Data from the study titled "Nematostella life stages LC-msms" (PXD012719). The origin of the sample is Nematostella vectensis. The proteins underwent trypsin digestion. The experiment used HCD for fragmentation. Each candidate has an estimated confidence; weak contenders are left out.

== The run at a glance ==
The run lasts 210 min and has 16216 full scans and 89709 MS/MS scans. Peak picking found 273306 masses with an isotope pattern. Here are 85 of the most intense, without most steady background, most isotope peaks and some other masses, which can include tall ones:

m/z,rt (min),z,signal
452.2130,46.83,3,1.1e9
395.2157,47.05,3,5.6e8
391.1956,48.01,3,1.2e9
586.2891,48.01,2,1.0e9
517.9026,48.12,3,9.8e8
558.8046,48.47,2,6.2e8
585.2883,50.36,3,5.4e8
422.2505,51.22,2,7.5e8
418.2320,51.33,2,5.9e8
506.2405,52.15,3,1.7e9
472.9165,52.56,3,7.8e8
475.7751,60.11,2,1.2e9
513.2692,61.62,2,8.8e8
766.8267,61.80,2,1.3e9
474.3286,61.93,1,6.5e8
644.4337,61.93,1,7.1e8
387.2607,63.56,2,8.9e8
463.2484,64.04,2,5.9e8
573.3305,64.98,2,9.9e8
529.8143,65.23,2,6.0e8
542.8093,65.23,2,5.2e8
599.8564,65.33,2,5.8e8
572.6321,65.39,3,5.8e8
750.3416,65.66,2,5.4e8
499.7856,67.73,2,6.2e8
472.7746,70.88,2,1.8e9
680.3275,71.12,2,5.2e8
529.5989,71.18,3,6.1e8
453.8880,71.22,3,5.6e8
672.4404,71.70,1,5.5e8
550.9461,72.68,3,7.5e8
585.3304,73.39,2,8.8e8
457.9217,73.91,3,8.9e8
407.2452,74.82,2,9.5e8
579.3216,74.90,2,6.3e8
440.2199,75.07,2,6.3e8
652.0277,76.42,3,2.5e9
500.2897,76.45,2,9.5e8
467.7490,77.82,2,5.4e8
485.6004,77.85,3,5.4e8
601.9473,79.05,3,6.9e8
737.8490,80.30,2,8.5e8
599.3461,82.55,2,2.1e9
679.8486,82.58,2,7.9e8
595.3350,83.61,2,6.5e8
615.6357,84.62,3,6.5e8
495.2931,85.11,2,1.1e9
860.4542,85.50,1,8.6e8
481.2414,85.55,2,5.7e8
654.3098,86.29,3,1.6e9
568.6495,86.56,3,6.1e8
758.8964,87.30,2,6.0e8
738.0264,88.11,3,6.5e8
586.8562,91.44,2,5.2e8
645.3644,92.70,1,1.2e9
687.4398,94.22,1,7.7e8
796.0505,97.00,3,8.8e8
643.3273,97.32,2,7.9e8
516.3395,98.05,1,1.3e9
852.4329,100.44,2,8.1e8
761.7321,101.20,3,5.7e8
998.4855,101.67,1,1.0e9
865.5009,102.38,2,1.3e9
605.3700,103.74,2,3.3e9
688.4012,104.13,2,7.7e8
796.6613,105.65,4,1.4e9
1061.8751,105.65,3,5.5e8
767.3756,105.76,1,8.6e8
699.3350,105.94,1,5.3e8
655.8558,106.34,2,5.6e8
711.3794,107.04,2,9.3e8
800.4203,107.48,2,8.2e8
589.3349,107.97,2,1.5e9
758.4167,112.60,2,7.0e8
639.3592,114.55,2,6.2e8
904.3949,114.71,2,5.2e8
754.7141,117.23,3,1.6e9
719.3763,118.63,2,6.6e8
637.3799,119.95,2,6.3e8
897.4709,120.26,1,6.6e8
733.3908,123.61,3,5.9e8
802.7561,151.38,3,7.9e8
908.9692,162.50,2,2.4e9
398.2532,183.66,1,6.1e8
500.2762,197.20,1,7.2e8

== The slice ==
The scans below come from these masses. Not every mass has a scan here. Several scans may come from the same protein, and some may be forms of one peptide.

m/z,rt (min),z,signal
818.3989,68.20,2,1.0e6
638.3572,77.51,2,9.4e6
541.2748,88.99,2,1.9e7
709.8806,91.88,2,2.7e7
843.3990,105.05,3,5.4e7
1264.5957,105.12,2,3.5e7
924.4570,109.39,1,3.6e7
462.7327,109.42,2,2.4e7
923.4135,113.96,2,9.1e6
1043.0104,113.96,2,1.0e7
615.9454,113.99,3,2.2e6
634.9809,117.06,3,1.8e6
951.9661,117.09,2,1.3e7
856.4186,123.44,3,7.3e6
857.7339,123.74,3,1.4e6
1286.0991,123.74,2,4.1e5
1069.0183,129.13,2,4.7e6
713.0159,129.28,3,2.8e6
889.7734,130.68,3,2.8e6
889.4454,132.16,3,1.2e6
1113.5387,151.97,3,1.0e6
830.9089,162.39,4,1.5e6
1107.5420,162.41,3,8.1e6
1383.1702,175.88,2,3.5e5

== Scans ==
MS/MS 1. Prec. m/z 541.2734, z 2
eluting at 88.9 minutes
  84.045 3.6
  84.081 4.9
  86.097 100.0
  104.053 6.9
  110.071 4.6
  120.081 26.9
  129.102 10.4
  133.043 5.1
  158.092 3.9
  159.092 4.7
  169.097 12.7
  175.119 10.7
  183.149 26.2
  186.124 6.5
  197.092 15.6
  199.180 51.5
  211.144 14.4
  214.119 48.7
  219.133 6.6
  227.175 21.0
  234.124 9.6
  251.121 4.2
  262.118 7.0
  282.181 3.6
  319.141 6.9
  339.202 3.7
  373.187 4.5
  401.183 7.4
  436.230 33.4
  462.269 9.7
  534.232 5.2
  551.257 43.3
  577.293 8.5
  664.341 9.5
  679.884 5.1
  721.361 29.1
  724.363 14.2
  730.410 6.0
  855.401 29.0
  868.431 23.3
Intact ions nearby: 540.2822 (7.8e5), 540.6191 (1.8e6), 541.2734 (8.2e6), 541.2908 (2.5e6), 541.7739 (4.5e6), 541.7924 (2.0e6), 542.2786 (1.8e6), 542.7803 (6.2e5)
Suggested sequence: VNFGIN[Deamidated]GFGR 0.99
Assignments:
  84.045 3.6 unassigned
  84.081 4.9 unassigned
  86.097 100.0 imm L/I
  104.053 6.9 unassigned
  110.071 4.6 unassigned
  120.081 26.9 imm F
  129.102 10.4 unassigned
  133.043 5.1 unassigned
  158.092 3.9 y1-NH3+
  159.092 4.7 unassigned
  169.097 12.7 unassigned
  175.119 10.7 y1+
  183.149 26.2 unassigned
  186.124 6.5 a2+
  197.092 15.6 b2-NH3+
  199.180 51.5 unassigned
  211.144 14.4 unassigned
  214.119 48.7 b2+
  219.133 6.6 unassigned
  227.175 21.0 unassigned
  234.124 9.6 internal NF-CO
  251.121 4.2 unassigned
  262.118 7.0 internal NF
  282.181 3.6 unassigned
  319.141 6.9 internal NFG
  339.202 3.7 unassigned
  373.187 4.5 unassigned
  401.183 7.4 b4-NH3+
  436.230 33.4 y4+
  462.269 9.7 unassigned
  534.232 5.2 y5-NH3+
  551.257 43.3 y5+
  577.293 8.5 unassigned
  664.341 9.5 y6+
  679.884 5.1 unassigned
  721.361 29.1 y7+
  724.363 14.2 unassigned
  730.410 6.0 unassigned
  855.401 29.0 unassigned
  868.431 23.3 y8+

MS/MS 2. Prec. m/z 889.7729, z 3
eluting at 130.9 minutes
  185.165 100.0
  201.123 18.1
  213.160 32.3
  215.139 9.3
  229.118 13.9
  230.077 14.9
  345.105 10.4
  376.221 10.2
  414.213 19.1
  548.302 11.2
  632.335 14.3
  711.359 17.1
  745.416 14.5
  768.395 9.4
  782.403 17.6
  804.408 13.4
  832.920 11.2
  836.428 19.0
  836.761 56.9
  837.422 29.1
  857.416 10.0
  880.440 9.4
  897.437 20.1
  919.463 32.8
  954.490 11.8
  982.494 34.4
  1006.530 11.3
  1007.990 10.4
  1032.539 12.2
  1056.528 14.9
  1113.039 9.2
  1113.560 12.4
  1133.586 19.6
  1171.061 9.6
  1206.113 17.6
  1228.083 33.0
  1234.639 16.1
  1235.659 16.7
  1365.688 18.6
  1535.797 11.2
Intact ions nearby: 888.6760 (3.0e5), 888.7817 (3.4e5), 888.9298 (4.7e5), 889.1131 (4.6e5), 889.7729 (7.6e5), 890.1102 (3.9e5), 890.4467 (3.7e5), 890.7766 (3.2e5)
Suggested sequence: VIN[Deamidated]DNFGLEEGLMTTIHAYTATQK 0.45; else VINDN[Deamidated]FGLEEGLMTTIHAYTATQK 0.35; else VINDNFGLEEGLMTTIHAYTATQK via the M+1 peak 0.05
Assignments for the first candidate:
  185.165 100.0 a2+
  201.123 18.1 internal IN[Deamidated]-CO
  213.160 32.3 b2+
  215.139 9.3 internal TI
  229.118 13.9 internal IN[Deamidated]
  230.077 14.9 internal DN
  345.105 10.4 internal N[Deamidated]DN
  376.221 10.2 y3+
  414.213 19.1 unassigned
  548.302 11.2 y5+
  632.335 14.3 unassigned
  711.359 17.1 y6+
  745.416 14.5 unassigned
  768.395 9.4 y14++
  782.403 17.6 y7+
  804.408 13.4 unassigned
  832.920 11.2 y15++
  836.428 19.0 unassigned
  836.761 56.9 unassigned
  837.422 29.1 unassigned
  857.416 10.0 b8-NH3+
  880.440 9.4 unassigned
  897.437 20.1 y16++
  919.463 32.8 y8+
  954.490 11.8 unassigned
  982.494 34.4 y18++
  1006.530 11.3 unassigned
  1007.990 10.4 unassigned
  1032.539 12.2 y9+
  1056.528 14.9 unassigned
  1113.039 9.2 y20++
  1113.560 12.4 unassigned
  1133.586 19.6 y10+
  1171.061 9.6 unassigned
  1206.113 17.6 unassigned
  1228.083 33.0 y22++
  1234.639 16.1 y11+
  1235.659 16.7 unassigned
  1365.688 18.6 y12+
  1535.797 11.2 y14+

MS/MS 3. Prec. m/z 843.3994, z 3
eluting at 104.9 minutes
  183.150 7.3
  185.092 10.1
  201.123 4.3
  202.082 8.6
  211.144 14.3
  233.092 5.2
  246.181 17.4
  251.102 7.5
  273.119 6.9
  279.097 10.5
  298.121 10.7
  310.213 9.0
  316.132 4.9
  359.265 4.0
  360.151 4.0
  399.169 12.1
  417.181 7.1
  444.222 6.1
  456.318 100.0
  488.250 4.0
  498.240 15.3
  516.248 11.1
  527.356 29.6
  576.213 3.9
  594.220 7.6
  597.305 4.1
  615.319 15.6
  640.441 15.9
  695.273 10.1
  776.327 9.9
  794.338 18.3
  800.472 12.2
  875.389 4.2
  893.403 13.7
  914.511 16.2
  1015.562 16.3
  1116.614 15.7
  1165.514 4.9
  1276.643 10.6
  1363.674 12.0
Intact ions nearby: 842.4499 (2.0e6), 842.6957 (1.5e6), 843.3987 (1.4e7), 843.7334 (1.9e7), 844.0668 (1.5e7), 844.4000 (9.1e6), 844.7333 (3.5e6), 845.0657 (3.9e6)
Suggested sequence: YDPSMTVVSNASC[Carbamidomethyl]TTNC[Carbamidomethyl]LAPLVK 0.99
Assignments:
  183.150 7.3 internal PL-CO
  185.092 10.1 internal PS
  201.123 4.3 internal TV
  202.082 8.6 internal SN
  211.144 14.3 internal PL
  233.092 5.2 unassigned
  246.181 17.4 y2+
  251.102 7.5 a2+
  273.119 6.9 internal SNA
  279.097 10.5 b2+
  298.121 10.7 internal PSM-H2O
  310.213 9.0 internal PLV
  316.132 4.9 internal PSM
  359.265 4.0 y3+
  360.151 4.0 internal SNAS
  399.169 12.1 unassigned
  417.181 7.1 internal PSMT
  444.222 6.1 unassigned
  456.318 100.0 y4+
  488.250 4.0 unassigned
  498.240 15.3 unassigned
  516.248 11.1 internal PSMTV
  527.356 29.6 y5+
  576.213 3.9 b5-H2O+
  594.220 7.6 b5+
  597.305 4.1 unassigned
  615.319 15.6 internal PSMTVV
  640.441 15.9 y6+
  695.273 10.1 b6+
  776.327 9.9 b7-H2O+
  794.338 18.3 b7+
  800.472 12.2 y7+
  875.389 4.2 b8-H2O+
  893.403 13.7 b8+
  914.511 16.2 y8+
  1015.562 16.3 y9+
  1116.614 15.7 y10+
  1165.514 4.9 b11+
  1276.643 10.6 y11+
  1363.674 12.0 y12+

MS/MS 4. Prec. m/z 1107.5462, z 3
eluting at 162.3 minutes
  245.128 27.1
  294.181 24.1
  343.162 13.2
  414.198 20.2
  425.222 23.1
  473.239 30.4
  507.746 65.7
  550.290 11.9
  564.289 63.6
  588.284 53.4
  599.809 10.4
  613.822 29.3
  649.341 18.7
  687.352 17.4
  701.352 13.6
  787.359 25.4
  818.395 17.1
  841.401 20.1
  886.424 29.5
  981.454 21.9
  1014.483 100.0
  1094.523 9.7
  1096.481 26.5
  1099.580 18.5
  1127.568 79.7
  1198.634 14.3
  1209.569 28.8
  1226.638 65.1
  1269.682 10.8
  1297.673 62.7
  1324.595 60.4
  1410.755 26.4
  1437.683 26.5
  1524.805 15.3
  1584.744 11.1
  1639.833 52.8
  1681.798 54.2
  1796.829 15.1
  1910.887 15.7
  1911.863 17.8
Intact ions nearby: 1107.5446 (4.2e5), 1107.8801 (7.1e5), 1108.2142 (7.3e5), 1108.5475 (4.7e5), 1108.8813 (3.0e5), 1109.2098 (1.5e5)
Suggested sequence: ASLERDDVQIVAINDPFIDLDYMVYMFK 0.99
Assignments:
  245.128 27.1 internal PF
  294.181 24.1 y2+
  343.162 13.2 internal DVQ
  414.198 20.2 internal AIND
  425.222 23.1 y3+
  473.239 30.4 internal DPFI
  507.746 65.7 b9++
  550.290 11.9 unassigned
  564.289 63.6 b10++
  588.284 53.4 y4+
  599.809 10.4 unassigned
  613.822 29.3 b11++
  649.341 18.7 b12++
  687.352 17.4 y5+
  701.352 13.6 internal PFIDLD
  787.359 25.4 b7+
  818.395 17.1 y6+
  841.401 20.1 y13++
  886.424 29.5 b8+
  981.454 21.9 y7+
  1014.483 100.0 b9+
  1094.523 9.7 unassigned
  1096.481 26.5 y8+
  1099.580 18.5 a10+
  1127.568 79.7 b10+
  1198.634 14.3 unassigned
  1209.569 28.8 y9+
  1226.638 65.1 b11+
  1269.682 10.8 a12+
  1297.673 62.7 b12+
  1324.595 60.4 y10+
  1410.755 26.4 b13+
  1437.683 26.5 y11+
  1524.805 15.3 b14+
  1584.744 11.1 y12+
  1639.833 52.8 b15+
  1681.798 54.2 y13+
  1796.829 15.1 y14+
  1910.887 15.7 unassigned
  1911.863 17.8 unassigned

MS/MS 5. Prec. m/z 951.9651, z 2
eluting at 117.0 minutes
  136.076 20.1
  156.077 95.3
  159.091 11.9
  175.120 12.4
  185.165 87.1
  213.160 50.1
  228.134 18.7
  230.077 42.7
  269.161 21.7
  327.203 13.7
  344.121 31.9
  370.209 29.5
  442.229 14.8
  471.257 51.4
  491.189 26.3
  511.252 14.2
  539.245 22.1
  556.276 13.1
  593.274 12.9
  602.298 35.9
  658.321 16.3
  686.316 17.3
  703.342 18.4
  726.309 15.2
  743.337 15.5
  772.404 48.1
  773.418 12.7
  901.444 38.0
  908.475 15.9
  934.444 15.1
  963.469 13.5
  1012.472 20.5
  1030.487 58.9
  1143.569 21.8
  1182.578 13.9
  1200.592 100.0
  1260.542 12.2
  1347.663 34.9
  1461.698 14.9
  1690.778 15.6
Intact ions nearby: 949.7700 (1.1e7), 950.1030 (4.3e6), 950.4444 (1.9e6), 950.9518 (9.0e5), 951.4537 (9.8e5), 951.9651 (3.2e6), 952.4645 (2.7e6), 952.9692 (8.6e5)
Suggested sequence: VINDNFGLEEGLMTTIH 0.99
Assignments:
  136.076 20.1 unassigned
  156.077 95.3 y1+
  159.091 11.9 unassigned
  175.120 12.4 unassigned
  185.165 87.1 a2+
  213.160 50.1 b2+
  228.134 18.7 internal IN
  230.077 42.7 internal ND
  269.161 21.7 y2+
  327.203 13.7 b3+
  344.121 31.9 internal NDN
  370.209 29.5 y3+
  442.229 14.8 b4+
  471.257 51.4 y4+
  491.189 26.3 internal NDNF
  511.252 14.2 unassigned
  539.245 22.1 b5-NH3+
  556.276 13.1 b5+
  593.274 12.9 unassigned
  602.298 35.9 y5+
  658.321 16.3 unassigned
  686.316 17.3 b6-NH3+
  703.342 18.4 b6+
  726.309 15.2 unassigned
  743.337 15.5 b7-NH3+
  772.404 48.1 y7+
  773.418 12.7 unassigned
  901.444 38.0 y8+
  908.475 15.9 unassigned
  934.444 15.1 unassigned
  963.469 13.5 unassigned
  1012.472 20.5 y9-H2O+
  1030.487 58.9 y9+
  1143.569 21.8 y10+
  1182.578 13.9 y11-H2O+
  1200.592 100.0 y11+
  1260.542 12.2 unassigned
  1347.663 34.9 y12+
  1461.698 14.9 y13+
  1690.778 15.6 y15+

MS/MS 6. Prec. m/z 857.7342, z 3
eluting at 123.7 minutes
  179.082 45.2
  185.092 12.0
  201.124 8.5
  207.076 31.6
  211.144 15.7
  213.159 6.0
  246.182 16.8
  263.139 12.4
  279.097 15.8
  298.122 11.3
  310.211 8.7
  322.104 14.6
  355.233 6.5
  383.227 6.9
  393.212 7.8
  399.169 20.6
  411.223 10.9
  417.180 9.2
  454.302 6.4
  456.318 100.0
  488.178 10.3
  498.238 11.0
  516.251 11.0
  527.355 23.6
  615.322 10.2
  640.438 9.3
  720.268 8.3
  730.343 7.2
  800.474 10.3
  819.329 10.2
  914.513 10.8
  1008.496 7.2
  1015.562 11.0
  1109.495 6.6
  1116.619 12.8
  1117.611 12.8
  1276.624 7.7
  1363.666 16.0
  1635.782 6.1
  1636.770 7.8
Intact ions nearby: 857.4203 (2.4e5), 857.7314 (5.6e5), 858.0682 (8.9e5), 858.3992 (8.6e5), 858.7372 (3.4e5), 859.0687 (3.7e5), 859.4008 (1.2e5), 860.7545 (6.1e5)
Against scan 3, the neutral mass is about 43.00 Da heavier. Recurring here: that scan's y5+, y6+, y7+, y8+, y9+, y10+, y11+ and y12+. Moved by the same mass: scan 3's b2+ to 322.10.
Suggested sequence: [Carbamyl]-YDPSMTVVSNASC[Carbamidomethyl]TTNC[Carbamidomethyl]LAPLVK 0.85
Assignments:
  179.082 45.2 a1+
  185.092 12.0 internal PS
  201.124 8.5 internal TV
  207.076 31.6 b1+
  211.144 15.7 internal PL
  213.159 6.0 internal LV
  246.182 16.8 y2+
  263.139 12.4 unassigned
  279.097 15.8 unassigned
  298.122 11.3 unassigned
  310.211 8.7 internal PLV
  322.104 14.6 b2+
  355.233 6.5 unassigned
  383.227 6.9 unassigned
  393.212 7.8 unassigned
  399.169 20.6 unassigned
  411.223 10.9 unassigned
  417.180 9.2 internal PSMT
  454.302 6.4 unassigned
  456.318 100.0 y4+
  488.178 10.3 b4-H2O+
  498.238 11.0 unassigned
  516.251 11.0 internal PSMTV
  527.355 23.6 y5+
  615.322 10.2 unassigned
  640.438 9.3 y6+
  720.268 8.3 b6-H2O+
  730.343 7.2 unassigned
  800.474 10.3 y7+
  819.329 10.2 b7-H2O+
  914.513 10.8 y8+
  1008.496 7.2 unassigned
  1015.562 11.0 y9+
  1109.495 6.6 unassigned
  1116.619 12.8 y10+
  1117.611 12.8 unassigned
  1276.624 7.7 y11+
  1363.666 16.0 y12+
  1635.782 6.1 y15+
  1636.770 7.8 unassigned

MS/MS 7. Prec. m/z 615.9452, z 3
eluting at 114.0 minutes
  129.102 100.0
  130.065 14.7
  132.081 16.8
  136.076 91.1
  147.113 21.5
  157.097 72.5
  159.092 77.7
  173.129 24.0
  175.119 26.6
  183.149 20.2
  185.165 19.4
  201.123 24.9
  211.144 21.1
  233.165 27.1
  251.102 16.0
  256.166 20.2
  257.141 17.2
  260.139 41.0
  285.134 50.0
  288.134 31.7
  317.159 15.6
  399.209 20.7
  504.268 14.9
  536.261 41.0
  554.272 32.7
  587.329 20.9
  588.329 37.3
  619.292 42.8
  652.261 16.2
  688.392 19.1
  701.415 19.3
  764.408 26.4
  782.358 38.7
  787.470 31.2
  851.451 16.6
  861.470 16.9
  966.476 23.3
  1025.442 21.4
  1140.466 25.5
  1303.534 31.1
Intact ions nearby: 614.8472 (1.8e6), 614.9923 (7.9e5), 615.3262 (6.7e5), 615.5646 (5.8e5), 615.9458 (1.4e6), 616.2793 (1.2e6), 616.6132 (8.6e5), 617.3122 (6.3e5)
Suggested sequence: [Carbamyl]-LVTWYDNEYGYSHR 0.85
Assignments:
  129.102 100.0 a1+
  130.065 14.7 unassigned
  132.081 16.8 unassigned
  136.076 91.1 imm Y
  147.113 21.5 unassigned
  157.097 72.5 b1+
  159.092 77.7 imm W
  173.129 24.0 internal VT-CO
  175.119 26.6 y1+
  183.149 20.2 unassigned
  185.165 19.4 unassigned
  201.123 24.9 internal VT
  211.144 21.1 unassigned
  233.165 27.1 unassigned
  251.102 16.0 internal YS
  256.166 20.2 b2+
  257.141 17.2 unassigned
  260.139 41.0 internal TW-CO
  285.134 50.0 unassigned
  288.134 31.7 internal TW
  317.159 15.6 unassigned
  399.209 20.7 y3+
  504.268 14.9 unassigned
  536.261 41.0 unassigned
  554.272 32.7 unassigned
  587.329 20.9 unassigned
  588.329 37.3 unassigned
  619.292 42.8 y5+
  652.261 16.2 unassigned
  688.392 19.1 unassigned
  701.415 19.3 unassigned
  764.408 26.4 unassigned
  782.358 38.7 y6+
  787.470 31.2 unassigned
  851.451 16.6 unassigned
  861.470 16.9 unassigned
  966.476 23.3 unassigned
  1025.442 21.4 y8+
  1140.466 25.5 y9+
  1303.534 31.1 y10+

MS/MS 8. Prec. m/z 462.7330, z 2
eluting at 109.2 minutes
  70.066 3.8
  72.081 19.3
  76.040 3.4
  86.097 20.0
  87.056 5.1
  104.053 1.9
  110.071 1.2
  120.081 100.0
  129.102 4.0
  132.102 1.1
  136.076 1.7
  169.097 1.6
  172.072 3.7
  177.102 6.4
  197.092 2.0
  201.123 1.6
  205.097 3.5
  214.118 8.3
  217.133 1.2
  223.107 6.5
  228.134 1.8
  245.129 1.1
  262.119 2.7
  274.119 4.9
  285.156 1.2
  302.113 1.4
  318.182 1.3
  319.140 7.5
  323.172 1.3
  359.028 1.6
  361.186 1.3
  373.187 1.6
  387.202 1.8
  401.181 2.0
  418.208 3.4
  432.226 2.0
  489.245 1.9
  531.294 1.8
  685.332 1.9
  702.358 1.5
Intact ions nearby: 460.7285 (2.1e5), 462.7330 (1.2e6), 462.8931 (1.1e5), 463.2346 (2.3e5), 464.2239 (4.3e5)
Suggested sequence: VNFGINGFG 0.99
Assignments:
  70.066 3.8 unassigned
  72.081 19.3 imm V
  76.040 3.4 y1+
  86.097 20.0 imm L/I
  87.056 5.1 imm N
  104.053 1.9 unassigned
  110.071 1.2 unassigned
  120.081 100.0 imm F
  129.102 4.0 unassigned
  132.102 1.1 unassigned
  136.076 1.7 unassigned
  169.097 1.6 unassigned
  172.072 3.7 internal NG
  177.102 6.4 unassigned
  197.092 2.0 b2-NH3+
  201.123 1.6 unassigned
  205.097 3.5 y2-H2O+
  214.118 8.3 b2+
  217.133 1.2 unassigned
  223.107 6.5 y2+
  228.134 1.8 internal IN
  245.129 1.1 unassigned
  262.119 2.7 y3-H2O+
  274.119 4.9 unassigned
  285.156 1.2 internal GIN
  302.113 1.4 unassigned
  318.182 1.3 internal FGI
  319.140 7.5 internal NFG
  323.172 1.3 unassigned
  359.028 1.6 unassigned
  361.186 1.3 b3+
  373.187 1.6 unassigned
  387.202 1.8 unassigned
  401.181 2.0 b4-NH3+
  418.208 3.4 b4+
  432.226 2.0 internal NFGI
  489.245 1.9 unassigned
  531.294 1.8 b5+
  685.332 1.9 b7-NH3+
  702.358 1.5 b7+

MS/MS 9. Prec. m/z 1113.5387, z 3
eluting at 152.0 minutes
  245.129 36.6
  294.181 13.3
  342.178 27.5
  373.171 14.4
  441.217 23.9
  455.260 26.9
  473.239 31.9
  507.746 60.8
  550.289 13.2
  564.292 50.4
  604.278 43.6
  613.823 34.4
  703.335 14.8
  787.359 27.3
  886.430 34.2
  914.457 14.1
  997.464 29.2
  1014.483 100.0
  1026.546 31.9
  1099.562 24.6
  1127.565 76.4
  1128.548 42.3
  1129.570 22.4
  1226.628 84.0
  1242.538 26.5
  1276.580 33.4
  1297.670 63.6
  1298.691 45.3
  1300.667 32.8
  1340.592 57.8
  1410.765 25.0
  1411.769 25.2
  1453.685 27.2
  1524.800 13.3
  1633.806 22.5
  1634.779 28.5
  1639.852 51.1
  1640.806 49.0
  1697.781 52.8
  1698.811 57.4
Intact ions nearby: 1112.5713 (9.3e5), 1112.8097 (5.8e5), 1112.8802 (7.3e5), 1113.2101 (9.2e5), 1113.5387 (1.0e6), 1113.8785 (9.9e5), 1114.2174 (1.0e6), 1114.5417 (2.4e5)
Suggested sequence: ASLERDDVQIVAIN[Deamidated]DPFIDLDYMVYM[Oxidation]FK via the M+1 peak 0.60; else ASLERDDVQIVAINDPFIDLDYMVYM[Oxidation]FK via the M+2 peak 0.25
A deamidated peptide is hard to tell from a heavier isotope of the unmodified one.
Assignments for the first candidate:
  245.129 36.6 internal PF
  294.181 13.3 y2+
  342.178 27.5 unassigned
  373.171 14.4 unassigned
  441.217 23.9 y3+
  455.260 26.9 unassigned
  473.239 31.9 internal DPFI
  507.746 60.8 b9++
  550.289 13.2 unassigned
  564.292 50.4 b10++
  604.278 43.6 y4+
  613.823 34.4 b11++
  703.335 14.8 y5+
  787.359 27.3 b7+
  886.430 34.2 b8+
  914.457 14.1 unassigned
  997.464 29.2 y7+
  1014.483 100.0 b9+
  1026.546 31.9 unassigned
  1099.562 24.6 unassigned
  1127.565 76.4 b10+
  1128.548 42.3 unassigned
  1129.570 22.4 unassigned
  1226.628 84.0 b11+
  1242.538 26.5 unassigned
  1276.580 33.4 unassigned
  1297.670 63.6 b12+
  1298.691 45.3 unassigned
  1300.667 32.8 unassigned
  1340.592 57.8 y10+
  1410.765 25.0 b13+
  1411.769 25.2 b13+ isotope
  1453.685 27.2 y11+
  1524.800 13.3 unassigned
  1633.806 22.5 y27++
  1634.779 28.5 unassigned
  1639.852 51.1 unassigned
  1640.806 49.0 b15+
  1697.781 52.8 y13+
  1698.811 57.4 unassigned

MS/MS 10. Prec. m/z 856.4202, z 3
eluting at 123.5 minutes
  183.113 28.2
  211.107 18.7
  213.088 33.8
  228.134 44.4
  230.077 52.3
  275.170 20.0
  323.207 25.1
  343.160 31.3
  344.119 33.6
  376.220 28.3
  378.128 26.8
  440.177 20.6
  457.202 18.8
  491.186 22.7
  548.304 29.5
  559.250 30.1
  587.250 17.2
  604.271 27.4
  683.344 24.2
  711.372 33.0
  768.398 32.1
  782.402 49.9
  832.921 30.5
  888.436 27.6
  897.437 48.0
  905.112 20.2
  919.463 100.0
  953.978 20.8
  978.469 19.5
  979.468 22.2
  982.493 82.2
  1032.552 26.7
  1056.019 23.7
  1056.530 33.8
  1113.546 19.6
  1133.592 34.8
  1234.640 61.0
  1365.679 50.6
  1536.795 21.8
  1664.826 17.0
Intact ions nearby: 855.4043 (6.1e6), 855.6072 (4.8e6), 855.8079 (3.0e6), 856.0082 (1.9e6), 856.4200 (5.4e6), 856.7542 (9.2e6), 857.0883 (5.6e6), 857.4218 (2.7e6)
Suggested sequence: INDNFGLEEGLMTTIHAYTATQK 0.99
Assignments:
  183.113 28.2 unassigned
  211.107 18.7 b2-NH3+
  213.088 33.8 unassigned
  228.134 44.4 b2+
  230.077 52.3 internal ND
  275.170 20.0 y2+
  323.207 25.1 unassigned
  343.160 31.3 b3+
  344.119 33.6 internal NDN
  376.220 28.3 y3+
  378.128 26.8 unassigned
  440.177 20.6 b4-NH3+
  457.202 18.8 b4+
  491.186 22.7 internal NDNF
  548.304 29.5 y5+
  559.250 30.1 unassigned
  587.250 17.2 b5-NH3+
  604.271 27.4 b5+
  683.344 24.2 y12++
  711.372 33.0 y6+
  768.398 32.1 y14++
  782.402 49.9 y7+
  832.921 30.5 y15++
  888.436 27.6 y16-H2O++
  897.437 48.0 y16++
  905.112 20.2 unassigned
  919.463 100.0 y8+
  953.978 20.8 y17++
  978.469 19.5 unassigned
  979.468 22.2 unassigned
  982.493 82.2 y18++
  1032.552 26.7 y9+
  1056.019 23.7 y19++
  1056.530 33.8 y19++ isotope
  1113.546 19.6 unassigned
  1133.592 34.8 y10+
  1234.640 61.0 y11+
  1365.679 50.6 y12+
  1536.795 21.8 unassigned
  1664.826 17.0 y15+

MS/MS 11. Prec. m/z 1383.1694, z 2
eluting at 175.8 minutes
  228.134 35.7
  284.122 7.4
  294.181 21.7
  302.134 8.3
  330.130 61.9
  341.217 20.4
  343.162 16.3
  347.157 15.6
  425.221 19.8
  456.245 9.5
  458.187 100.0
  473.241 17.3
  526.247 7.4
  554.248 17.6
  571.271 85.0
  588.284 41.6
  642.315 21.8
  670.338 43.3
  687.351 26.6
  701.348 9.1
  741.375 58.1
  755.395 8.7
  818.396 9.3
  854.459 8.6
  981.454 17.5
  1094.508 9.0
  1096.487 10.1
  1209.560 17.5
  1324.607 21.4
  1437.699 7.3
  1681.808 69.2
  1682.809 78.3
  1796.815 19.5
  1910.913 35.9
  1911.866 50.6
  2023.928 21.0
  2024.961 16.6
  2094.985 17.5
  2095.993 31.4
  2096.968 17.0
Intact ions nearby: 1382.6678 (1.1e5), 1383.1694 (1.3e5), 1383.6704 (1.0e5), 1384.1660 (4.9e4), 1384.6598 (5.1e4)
Suggested sequence: DDVQIVAINDPFIDLDYMVYMFK via the M+1 peak 0.90; else DDVQIVAIN[Deamidated]DPFIDLDYMVYMFK 0.05
A deamidated peptide is hard to tell from a heavier isotope of the unmodified one.
Assignments for the first candidate:
  228.134 35.7 internal VQ
  284.122 7.4 unassigned
  294.181 21.7 y2+
  302.134 8.3 a3+
  330.130 61.9 b3+
  341.217 20.4 internal VQI
  343.162 16.3 internal DVQ
  347.157 15.6 unassigned
  425.221 19.8 y3+
  456.245 9.5 internal DVQI
  458.187 100.0 b4+
  473.241 17.3 internal DPFI
  526.247 7.4 unassigned
  554.248 17.6 b5-NH3+
  571.271 85.0 b5+
  588.284 41.6 y4+
  642.315 21.8 unassigned
  670.338 43.3 b6+
  687.351 26.6 y5+
  701.348 9.1 internal PFIDLD
  741.375 58.1 b7+
  755.395 8.7 unassigned
  818.396 9.3 y6+
  854.459 8.6 b8+
  981.454 17.5 y7+
  1094.508 9.0 unassigned
  1096.487 10.1 y8+
  1209.560 17.5 y9+
  1324.607 21.4 y10+
  1437.699 7.3 unassigned
  1681.808 69.2 y13+
  1682.809 78.3 y13+ isotope
  1796.815 19.5 y14+
  1910.913 35.9 unassigned
  1911.866 50.6 unassigned
  2023.928 21.0 y16+
  2024.961 16.6 unassigned
  2094.985 17.5 y17+
  2095.993 31.4 y17+ isotope
  2096.968 17.0 unassigned

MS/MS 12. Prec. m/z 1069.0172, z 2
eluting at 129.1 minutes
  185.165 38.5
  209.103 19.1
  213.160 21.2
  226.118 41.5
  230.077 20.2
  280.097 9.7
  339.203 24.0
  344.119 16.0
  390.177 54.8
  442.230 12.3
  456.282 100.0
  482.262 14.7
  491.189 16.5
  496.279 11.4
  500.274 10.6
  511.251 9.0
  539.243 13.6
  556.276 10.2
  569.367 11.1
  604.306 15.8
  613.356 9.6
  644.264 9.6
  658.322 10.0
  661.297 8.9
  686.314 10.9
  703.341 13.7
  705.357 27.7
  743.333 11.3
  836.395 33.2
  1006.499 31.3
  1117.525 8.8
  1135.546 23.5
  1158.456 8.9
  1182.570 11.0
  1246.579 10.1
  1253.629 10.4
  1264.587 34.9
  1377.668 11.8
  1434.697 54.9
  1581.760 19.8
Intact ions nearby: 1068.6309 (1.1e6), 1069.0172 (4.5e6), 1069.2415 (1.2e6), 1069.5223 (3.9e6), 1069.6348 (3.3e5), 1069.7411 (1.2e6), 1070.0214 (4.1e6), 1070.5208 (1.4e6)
Relative to scan 5, this peptide measures about 234.10 Da heavier. Recurring here: scan 5's b2+, b4+, b5+ and b6+. Moved by the same mass: that scan's y1+ to 390.18 (y3+ here), y3+ to 604.31 (y5+ here), y4+ to 705.36 (y6+ here), y5+ to 836.40 (y7+ here), y7+ to 1006.50 (y9+ here).
Suggested sequence: VINDNFGLEEGLMTTIHAY 0.99
Assignments:
  185.165 38.5 a2+
  209.103 19.1 internal HA
  213.160 21.2 b2+
  226.118 41.5 unassigned
  230.077 20.2 internal ND
  280.097 9.7 unassigned
  339.203 24.0 unassigned
  344.119 16.0 internal NDN
  390.177 54.8 y3+
  442.230 12.3 b4+
  456.282 100.0 unassigned
  482.262 14.7 unassigned
  491.189 16.5 internal NDNF
  496.279 11.4 unassigned
  500.274 10.6 unassigned
  511.251 9.0 unassigned
  539.243 13.6 b5-NH3+
  556.276 10.2 b5+
  569.367 11.1 unassigned
  604.306 15.8 y5+
  613.356 9.6 unassigned
  644.264 9.6 unassigned
  658.322 10.0 unassigned
  661.297 8.9 unassigned
  686.314 10.9 b6-NH3+
  703.341 13.7 b6+
  705.357 27.7 y6+
  743.333 11.3 b7-NH3+
  836.395 33.2 y7+
  1006.499 31.3 y9+
  1117.525 8.8 y10-H2O+
  1135.546 23.5 y10+
  1158.456 8.9 unassigned
  1182.570 11.0 unassigned
  1246.579 10.1 y11-H2O+
  1253.629 10.4 unassigned
  1264.587 34.9 y11+
  1377.668 11.8 y12+
  1434.697 54.9 y13+
  1581.760 19.8 y14+

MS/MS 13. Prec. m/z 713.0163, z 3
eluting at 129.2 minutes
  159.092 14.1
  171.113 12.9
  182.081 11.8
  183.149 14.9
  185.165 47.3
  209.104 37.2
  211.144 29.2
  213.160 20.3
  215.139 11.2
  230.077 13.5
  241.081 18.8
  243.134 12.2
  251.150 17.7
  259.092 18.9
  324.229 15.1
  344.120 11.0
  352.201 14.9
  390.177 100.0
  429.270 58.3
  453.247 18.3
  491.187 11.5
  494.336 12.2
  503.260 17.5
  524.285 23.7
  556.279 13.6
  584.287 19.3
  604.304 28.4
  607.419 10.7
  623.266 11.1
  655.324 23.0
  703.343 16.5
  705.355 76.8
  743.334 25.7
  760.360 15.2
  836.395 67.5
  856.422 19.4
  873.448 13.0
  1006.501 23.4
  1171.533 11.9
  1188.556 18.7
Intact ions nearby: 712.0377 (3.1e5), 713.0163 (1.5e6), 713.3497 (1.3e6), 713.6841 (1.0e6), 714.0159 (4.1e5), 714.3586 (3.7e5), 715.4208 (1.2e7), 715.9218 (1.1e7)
Same neutral mass as scan 12, in a different charge state and at about the same time. Shared peaks include that scan's b2+, b6+, y3+, y5+, y6+, y7+ and y9+.
Suggested sequence: VINDNFGLEEGLMTTIHAY 0.99
Assignments:
  159.092 14.1 unassigned
  171.113 12.9 internal GL
  182.081 11.8 y1+
  183.149 14.9 unassigned
  185.165 47.3 a2+
  209.104 37.2 internal HA
  211.144 29.2 unassigned
  213.160 20.3 b2+
  215.139 11.2 internal TI
  230.077 13.5 internal ND
  241.081 18.8 internal EE-H2O
  243.134 12.2 internal LE
  251.150 17.7 internal IH
  259.092 18.9 internal EE
  324.229 15.1 unassigned
  344.120 11.0 internal NDN
  352.201 14.9 unassigned
  390.177 100.0 y3+
  429.270 58.3 unassigned
  453.247 18.3 internal TTIH
  491.187 11.5 internal NDNF
  494.336 12.2 unassigned
  503.260 17.5 y4+
  524.285 23.7 unassigned
  556.279 13.6 unassigned
  584.287 19.3 unassigned
  604.304 28.4 y5+
  607.419 10.7 unassigned
  623.266 11.1 unassigned
  655.324 23.0 unassigned
  703.343 16.5 b6+
  705.355 76.8 y6+
  743.334 25.7 b7-NH3+
  760.360 15.2 b7+
  836.395 67.5 y7+
  856.422 19.4 b8-NH3+
  873.448 13.0 b8+
  1006.501 23.4 y9+
  1171.533 11.9 b11-NH3+
  1188.556 18.7 b11+

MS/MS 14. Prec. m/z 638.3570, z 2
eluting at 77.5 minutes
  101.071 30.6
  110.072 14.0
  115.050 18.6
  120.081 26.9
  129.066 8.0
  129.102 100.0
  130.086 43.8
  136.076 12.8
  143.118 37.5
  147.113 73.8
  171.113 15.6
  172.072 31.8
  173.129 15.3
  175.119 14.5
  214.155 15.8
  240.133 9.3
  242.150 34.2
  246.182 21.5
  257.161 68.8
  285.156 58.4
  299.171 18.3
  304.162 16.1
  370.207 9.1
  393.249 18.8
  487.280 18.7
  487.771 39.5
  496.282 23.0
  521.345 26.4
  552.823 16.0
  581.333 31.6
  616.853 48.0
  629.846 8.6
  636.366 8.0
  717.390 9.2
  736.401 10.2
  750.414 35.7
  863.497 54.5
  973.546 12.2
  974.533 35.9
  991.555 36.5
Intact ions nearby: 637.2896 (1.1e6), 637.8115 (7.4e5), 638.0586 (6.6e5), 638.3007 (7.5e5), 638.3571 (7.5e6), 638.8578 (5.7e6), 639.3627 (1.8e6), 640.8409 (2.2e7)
Suggested sequence: [Carbamyl]-AGIQLNDKFVK 0.90
Assignments:
  101.071 30.6 imm Q
  110.072 14.0 unassigned
  115.050 18.6 b1+
  120.081 26.9 imm F
  129.066 8.0 unassigned
  129.102 100.0 y1-H2O+
  130.086 43.8 y1-NH3+
  136.076 12.8 unassigned
  143.118 37.5 internal GI-CO
  147.113 73.8 y1+
  171.113 15.6 internal GI
  172.072 31.8 b2+
  173.129 15.3 unassigned
  175.119 14.5 unassigned
  214.155 15.8 internal IQ-CO
  240.133 9.3 unassigned
  242.150 34.2 internal IQ
  246.182 21.5 y2+
  257.161 68.8 a3+
  285.156 58.4 b3+
  299.171 18.3 internal GIQ
  304.162 16.1 unassigned
  370.207 9.1 unassigned
  393.249 18.8 y3+
  487.280 18.7 y8-H2O++
  487.771 39.5 y8-NH3++
  496.282 23.0 y8++
  521.345 26.4 y4+
  552.823 16.0 y9++
  581.333 31.6 y10++
  616.853 48.0 unassigned
  629.846 8.6 precursor-NH3++
  636.366 8.0 y5+
  717.390 9.2 unassigned
  736.401 10.2 unassigned
  750.414 35.7 y6+
  863.497 54.5 y7+
  973.546 12.2 y8-H2O+
  974.533 35.9 y8-NH3+
  991.555 36.5 y8+

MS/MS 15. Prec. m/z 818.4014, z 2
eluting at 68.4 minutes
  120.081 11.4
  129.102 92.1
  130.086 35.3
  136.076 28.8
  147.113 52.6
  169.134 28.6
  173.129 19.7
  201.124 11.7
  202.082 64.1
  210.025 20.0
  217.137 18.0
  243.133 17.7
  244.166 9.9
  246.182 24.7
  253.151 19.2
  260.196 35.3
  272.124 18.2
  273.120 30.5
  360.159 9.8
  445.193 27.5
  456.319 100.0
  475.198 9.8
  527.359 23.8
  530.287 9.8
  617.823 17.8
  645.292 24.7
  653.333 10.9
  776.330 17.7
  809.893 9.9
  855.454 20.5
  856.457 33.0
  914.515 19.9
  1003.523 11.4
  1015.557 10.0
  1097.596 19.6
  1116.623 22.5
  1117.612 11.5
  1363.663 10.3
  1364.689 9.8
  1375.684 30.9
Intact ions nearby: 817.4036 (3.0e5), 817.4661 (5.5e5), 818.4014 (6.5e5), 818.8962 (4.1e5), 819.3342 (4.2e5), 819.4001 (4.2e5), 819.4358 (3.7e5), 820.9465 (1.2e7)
Compared with scan 3, this peptide measures about 892.39 Da lighter. Shared peaks include scan 3's y2+, y4+, y5+, y8+, y9+, y10+ and y12+. Moved by the same mass: scan 3's b11+ to 273.12 (b3+ here).
Suggested sequence: SNASC[Carbamidomethyl]TTNC[Carbamidomethyl]LAPLVK 0.90
Assignments:
  120.081 11.4 unassigned
  129.102 92.1 y1-H2O+
  130.086 35.3 y1-NH3+
  136.076 28.8 unassigned
  147.113 52.6 y1+
  169.134 28.6 unassigned
  173.129 19.7 unassigned
  201.124 11.7 unassigned
  202.082 64.1 b2+
  210.025 20.0 unassigned
  217.137 18.0 unassigned
  243.133 17.7 unassigned
  244.166 9.9 unassigned
  246.182 24.7 y2+
  253.151 19.2 unassigned
  260.196 35.3 unassigned
  272.124 18.2 unassigned
  273.120 30.5 b3+
  360.159 9.8 unassigned
  445.193 27.5 unassigned
  456.319 100.0 y4+
  475.198 9.8 unassigned
  527.359 23.8 y5+
  530.287 9.8 unassigned
  617.823 17.8 unassigned
  645.292 24.7 unassigned
  653.333 10.9 unassigned
  776.330 17.7 unassigned
  809.893 9.9 precursor-NH3++
  855.454 20.5 unassigned
  856.457 33.0 unassigned
  914.515 19.9 y8+
  1003.523 11.4 unassigned
  1015.557 10.0 y9+
  1097.596 19.6 unassigned
  1116.623 22.5 y10+
  1117.612 11.5 unassigned
  1363.663 10.3 y12+
  1364.689 9.8 unassigned
  1375.684 30.9 unassigned

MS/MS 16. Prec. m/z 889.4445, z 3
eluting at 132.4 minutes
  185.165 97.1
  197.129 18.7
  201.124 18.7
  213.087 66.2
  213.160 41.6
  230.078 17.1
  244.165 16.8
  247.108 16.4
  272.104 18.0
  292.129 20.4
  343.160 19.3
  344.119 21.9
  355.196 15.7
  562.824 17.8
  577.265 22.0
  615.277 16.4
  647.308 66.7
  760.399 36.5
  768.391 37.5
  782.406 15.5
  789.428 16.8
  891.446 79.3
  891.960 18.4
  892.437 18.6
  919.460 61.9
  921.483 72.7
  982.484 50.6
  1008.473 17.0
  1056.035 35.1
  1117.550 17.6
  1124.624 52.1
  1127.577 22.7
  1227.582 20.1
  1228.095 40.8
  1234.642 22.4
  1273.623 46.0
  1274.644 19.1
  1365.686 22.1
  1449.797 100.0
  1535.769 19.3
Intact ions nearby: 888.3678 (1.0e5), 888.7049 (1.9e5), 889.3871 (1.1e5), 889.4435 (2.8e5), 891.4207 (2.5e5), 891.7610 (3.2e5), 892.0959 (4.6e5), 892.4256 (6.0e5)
Compared with scan 10, this peptide measures about 99.07 Da heavier. Recurring here: that scan's y7+, y8+, y11+, y12+, y14++, y18++ and y19++.
Suggested sequence: VINDNFGLEEGLMTTIHAYTATQK 0.90
Assignments:
  185.165 97.1 a2+
  197.129 18.7 unassigned
  201.124 18.7 unassigned
  213.087 66.2 unassigned
  213.160 41.6 b2+
  230.078 17.1 unassigned
  244.165 16.8 unassigned
  247.108 16.4 unassigned
  272.104 18.0 unassigned
  292.129 20.4 unassigned
  343.160 19.3 internal IND
  344.119 21.9 internal NDN
  355.196 15.7 unassigned
  562.824 17.8 unassigned
  577.265 22.0 unassigned
  615.277 16.4 unassigned
  647.308 66.7 unassigned
  760.399 36.5 unassigned
  768.391 37.5 y14++
  782.406 15.5 y7+
  789.428 16.8 unassigned
  891.446 79.3 unassigned
  891.960 18.4 unassigned
  892.437 18.6 unassigned
  919.460 61.9 y8+
  921.483 72.7 unassigned
  982.484 50.6 y18++
  1008.473 17.0 unassigned
  1056.035 35.1 y19++
  1117.550 17.6 unassigned
  1124.624 52.1 unassigned
  1127.577 22.7 unassigned
  1227.582 20.1 y22++
  1228.095 40.8 unassigned
  1234.642 22.4 y11+
  1273.623 46.0 unassigned
  1274.644 19.1 unassigned
  1365.686 22.1 y12+
  1449.797 100.0 unassigned
  1535.769 19.3 y14+

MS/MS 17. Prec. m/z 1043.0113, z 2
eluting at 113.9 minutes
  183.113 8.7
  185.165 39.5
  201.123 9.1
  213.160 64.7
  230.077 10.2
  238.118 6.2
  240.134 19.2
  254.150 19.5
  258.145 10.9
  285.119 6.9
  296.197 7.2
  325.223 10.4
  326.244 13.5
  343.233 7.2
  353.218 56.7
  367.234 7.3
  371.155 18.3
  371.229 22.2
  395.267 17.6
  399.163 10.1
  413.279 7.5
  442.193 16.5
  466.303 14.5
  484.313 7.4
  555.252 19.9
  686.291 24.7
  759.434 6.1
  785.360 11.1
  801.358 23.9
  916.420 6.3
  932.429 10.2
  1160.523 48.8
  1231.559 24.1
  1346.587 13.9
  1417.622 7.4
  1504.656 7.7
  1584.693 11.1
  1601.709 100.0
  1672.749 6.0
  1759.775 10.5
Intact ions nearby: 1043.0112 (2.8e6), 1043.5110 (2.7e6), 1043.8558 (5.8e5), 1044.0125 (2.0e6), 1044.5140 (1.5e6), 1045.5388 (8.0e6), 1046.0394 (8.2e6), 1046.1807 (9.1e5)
Suggested sequence: VIISAPSADAPMFVMGVNHE 0.99
Assignments:
  183.113 8.7 internal IS-H2O
  185.165 39.5 a2+
  201.123 9.1 internal IS
  213.160 64.7 b2+
  230.077 10.2 unassigned
  238.118 6.2 unassigned
  240.134 19.2 unassigned
  254.150 19.5 unassigned
  258.145 10.9 unassigned
  285.119 6.9 y2+
  296.197 7.2 unassigned
  325.223 10.4 unassigned
  326.244 13.5 b3+
  343.233 7.2 unassigned
  353.218 56.7 unassigned
  367.234 7.3 unassigned
  371.155 18.3 internal PSAD
  371.229 22.2 unassigned
  395.267 17.6 b4-H2O+
  399.163 10.1 y3+
  413.279 7.5 b4+
  442.193 16.5 internal PSADA
  466.303 14.5 b5-H2O+
  484.313 7.4 b5+
  555.252 19.9 y5+
  686.291 24.7 y6+
  759.434 6.1 unassigned
  785.360 11.1 y7+
  801.358 23.9 y15++
  916.420 6.3 unassigned
  932.429 10.2 y8+
  1160.523 48.8 y10+
  1231.559 24.1 y11+
  1346.587 13.9 y12+
  1417.622 7.4 y13+
  1504.656 7.7 y14+
  1584.693 11.1 y15-NH3+
  1601.709 100.0 y15+
  1672.749 6.0 y16+
  1759.775 10.5 y17+

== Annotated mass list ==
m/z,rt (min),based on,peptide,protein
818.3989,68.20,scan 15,SNASC[Carbamidomethyl]TTNC[Carbamidomethyl]LAPLVK,Glyceraldehyde-3-phosphate dehydrogenase (A7S5Y2)
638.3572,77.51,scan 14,[Carbamyl]-AGIQLNDKFVK,Glyceraldehyde-3-phosphate dehydrogenase (A7S5Y2)
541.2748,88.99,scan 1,VNFGIN[Deamidated]GFGR,Glyceraldehyde-3-phosphate dehydrogenase (A7S5Y2)
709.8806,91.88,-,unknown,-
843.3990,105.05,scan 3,YDPSMTVVSNASC[Carbamidomethyl]TTNC[Carbamidomethyl]LAPLVK,Glyceraldehyde-3-phosphate dehydrogenase (A7S5Y2)
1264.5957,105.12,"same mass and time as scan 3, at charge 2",YDPSMTVVSNASC[Carbamidomethyl]TTNC[Carbamidomethyl]LAPLVK,Glyceraldehyde-3-phosphate dehydrogenase (A7S5Y2)
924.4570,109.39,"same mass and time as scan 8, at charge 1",VNFGINGFG,Glyceraldehyde-3-phosphate dehydrogenase (A7S5Y2)
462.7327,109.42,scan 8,VNFGINGFG,Glyceraldehyde-3-phosphate dehydrogenase (A7S5Y2)
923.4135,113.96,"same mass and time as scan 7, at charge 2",[Carbamyl]-LVTWYDNEYGYSHR,Glyceraldehyde-3-phosphate dehydrogenase (A7S5Y2)
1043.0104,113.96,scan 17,VIISAPSADAPMFVMGVNHE,Glyceraldehyde-3-phosphate dehydrogenase (A7S5Y2)
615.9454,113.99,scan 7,[Carbamyl]-LVTWYDNEYGYSHR,Glyceraldehyde-3-phosphate dehydrogenase (A7S5Y2)
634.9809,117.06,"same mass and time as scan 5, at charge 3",VINDNFGLEEGLMTTIH,Glyceraldehyde-3-phosphate dehydrogenase (A7S5Y2)
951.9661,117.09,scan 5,VINDNFGLEEGLMTTIH,Glyceraldehyde-3-phosphate dehydrogenase (A7S5Y2)
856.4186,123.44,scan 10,INDNFGLEEGLMTTIHAYTATQK,Glyceraldehyde-3-phosphate dehydrogenase (A7S5Y2)
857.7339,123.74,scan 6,[Carbamyl]-YDPSMTVVSNASC[Carbamidomethyl]TTNC[Carbamidomethyl]LAPLVK,Glyceraldehyde-3-phosphate dehydrogenase (A7S5Y2)
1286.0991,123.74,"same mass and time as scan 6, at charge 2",[Carbamyl]-YDPSMTVVSNASC[Carbamidomethyl]TTNC[Carbamidomethyl]LAPLVK,Glyceraldehyde-3-phosphate dehydrogenase (A7S5Y2)
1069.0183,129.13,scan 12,VINDNFGLEEGLMTTIHAY,Glyceraldehyde-3-phosphate dehydrogenase (A7S5Y2)
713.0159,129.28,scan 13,VINDNFGLEEGLMTTIHAY,Glyceraldehyde-3-phosphate dehydrogenase (A7S5Y2)
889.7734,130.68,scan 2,VIN[Deamidated]DNFGLEEGLMTTIHAYTATQK (modification uncertain),Glyceraldehyde-3-phosphate dehydrogenase (A7S5Y2)
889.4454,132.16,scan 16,VINDNFGLEEGLMTTIHAYTATQK,Glyceraldehyde-3-phosphate dehydrogenase (A7S5Y2)
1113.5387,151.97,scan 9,ASLERDDVQIVAIN[Deamidated]DPFIDLDYMVYM[Oxidation]FK via the M+1 peak (uncertain),Glyceraldehyde-3-phosphate dehydrogenase (A7S5Y2)
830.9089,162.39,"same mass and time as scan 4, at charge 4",ASLERDDVQIVAINDPFIDLDYMVYMFK,Glyceraldehyde-3-phosphate dehydrogenase (A7S5Y2)
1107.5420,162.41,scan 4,ASLERDDVQIVAINDPFIDLDYMVYMFK,Glyceraldehyde-3-phosphate dehydrogenase (A7S5Y2)
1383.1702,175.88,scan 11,DDVQIVAINDPFIDLDYMVYMFK via the M+1 peak,Glyceraldehyde-3-phosphate dehydrogenase (A7S5Y2)

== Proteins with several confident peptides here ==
- Scans 1, 2, 3, 4, 5, 6, 7, 8, 9, 10, 11, 12, 13, 14, 15, 16 and 17: 13 peptides of Glyceraldehyde-3-phosphate dehydrogenase (NEMVEDRAFT_v1g243086, A7S5Y2). These scans cover residues 2-11, 19-46, 117-136, 138-184 and 298-322 of its 334 residues.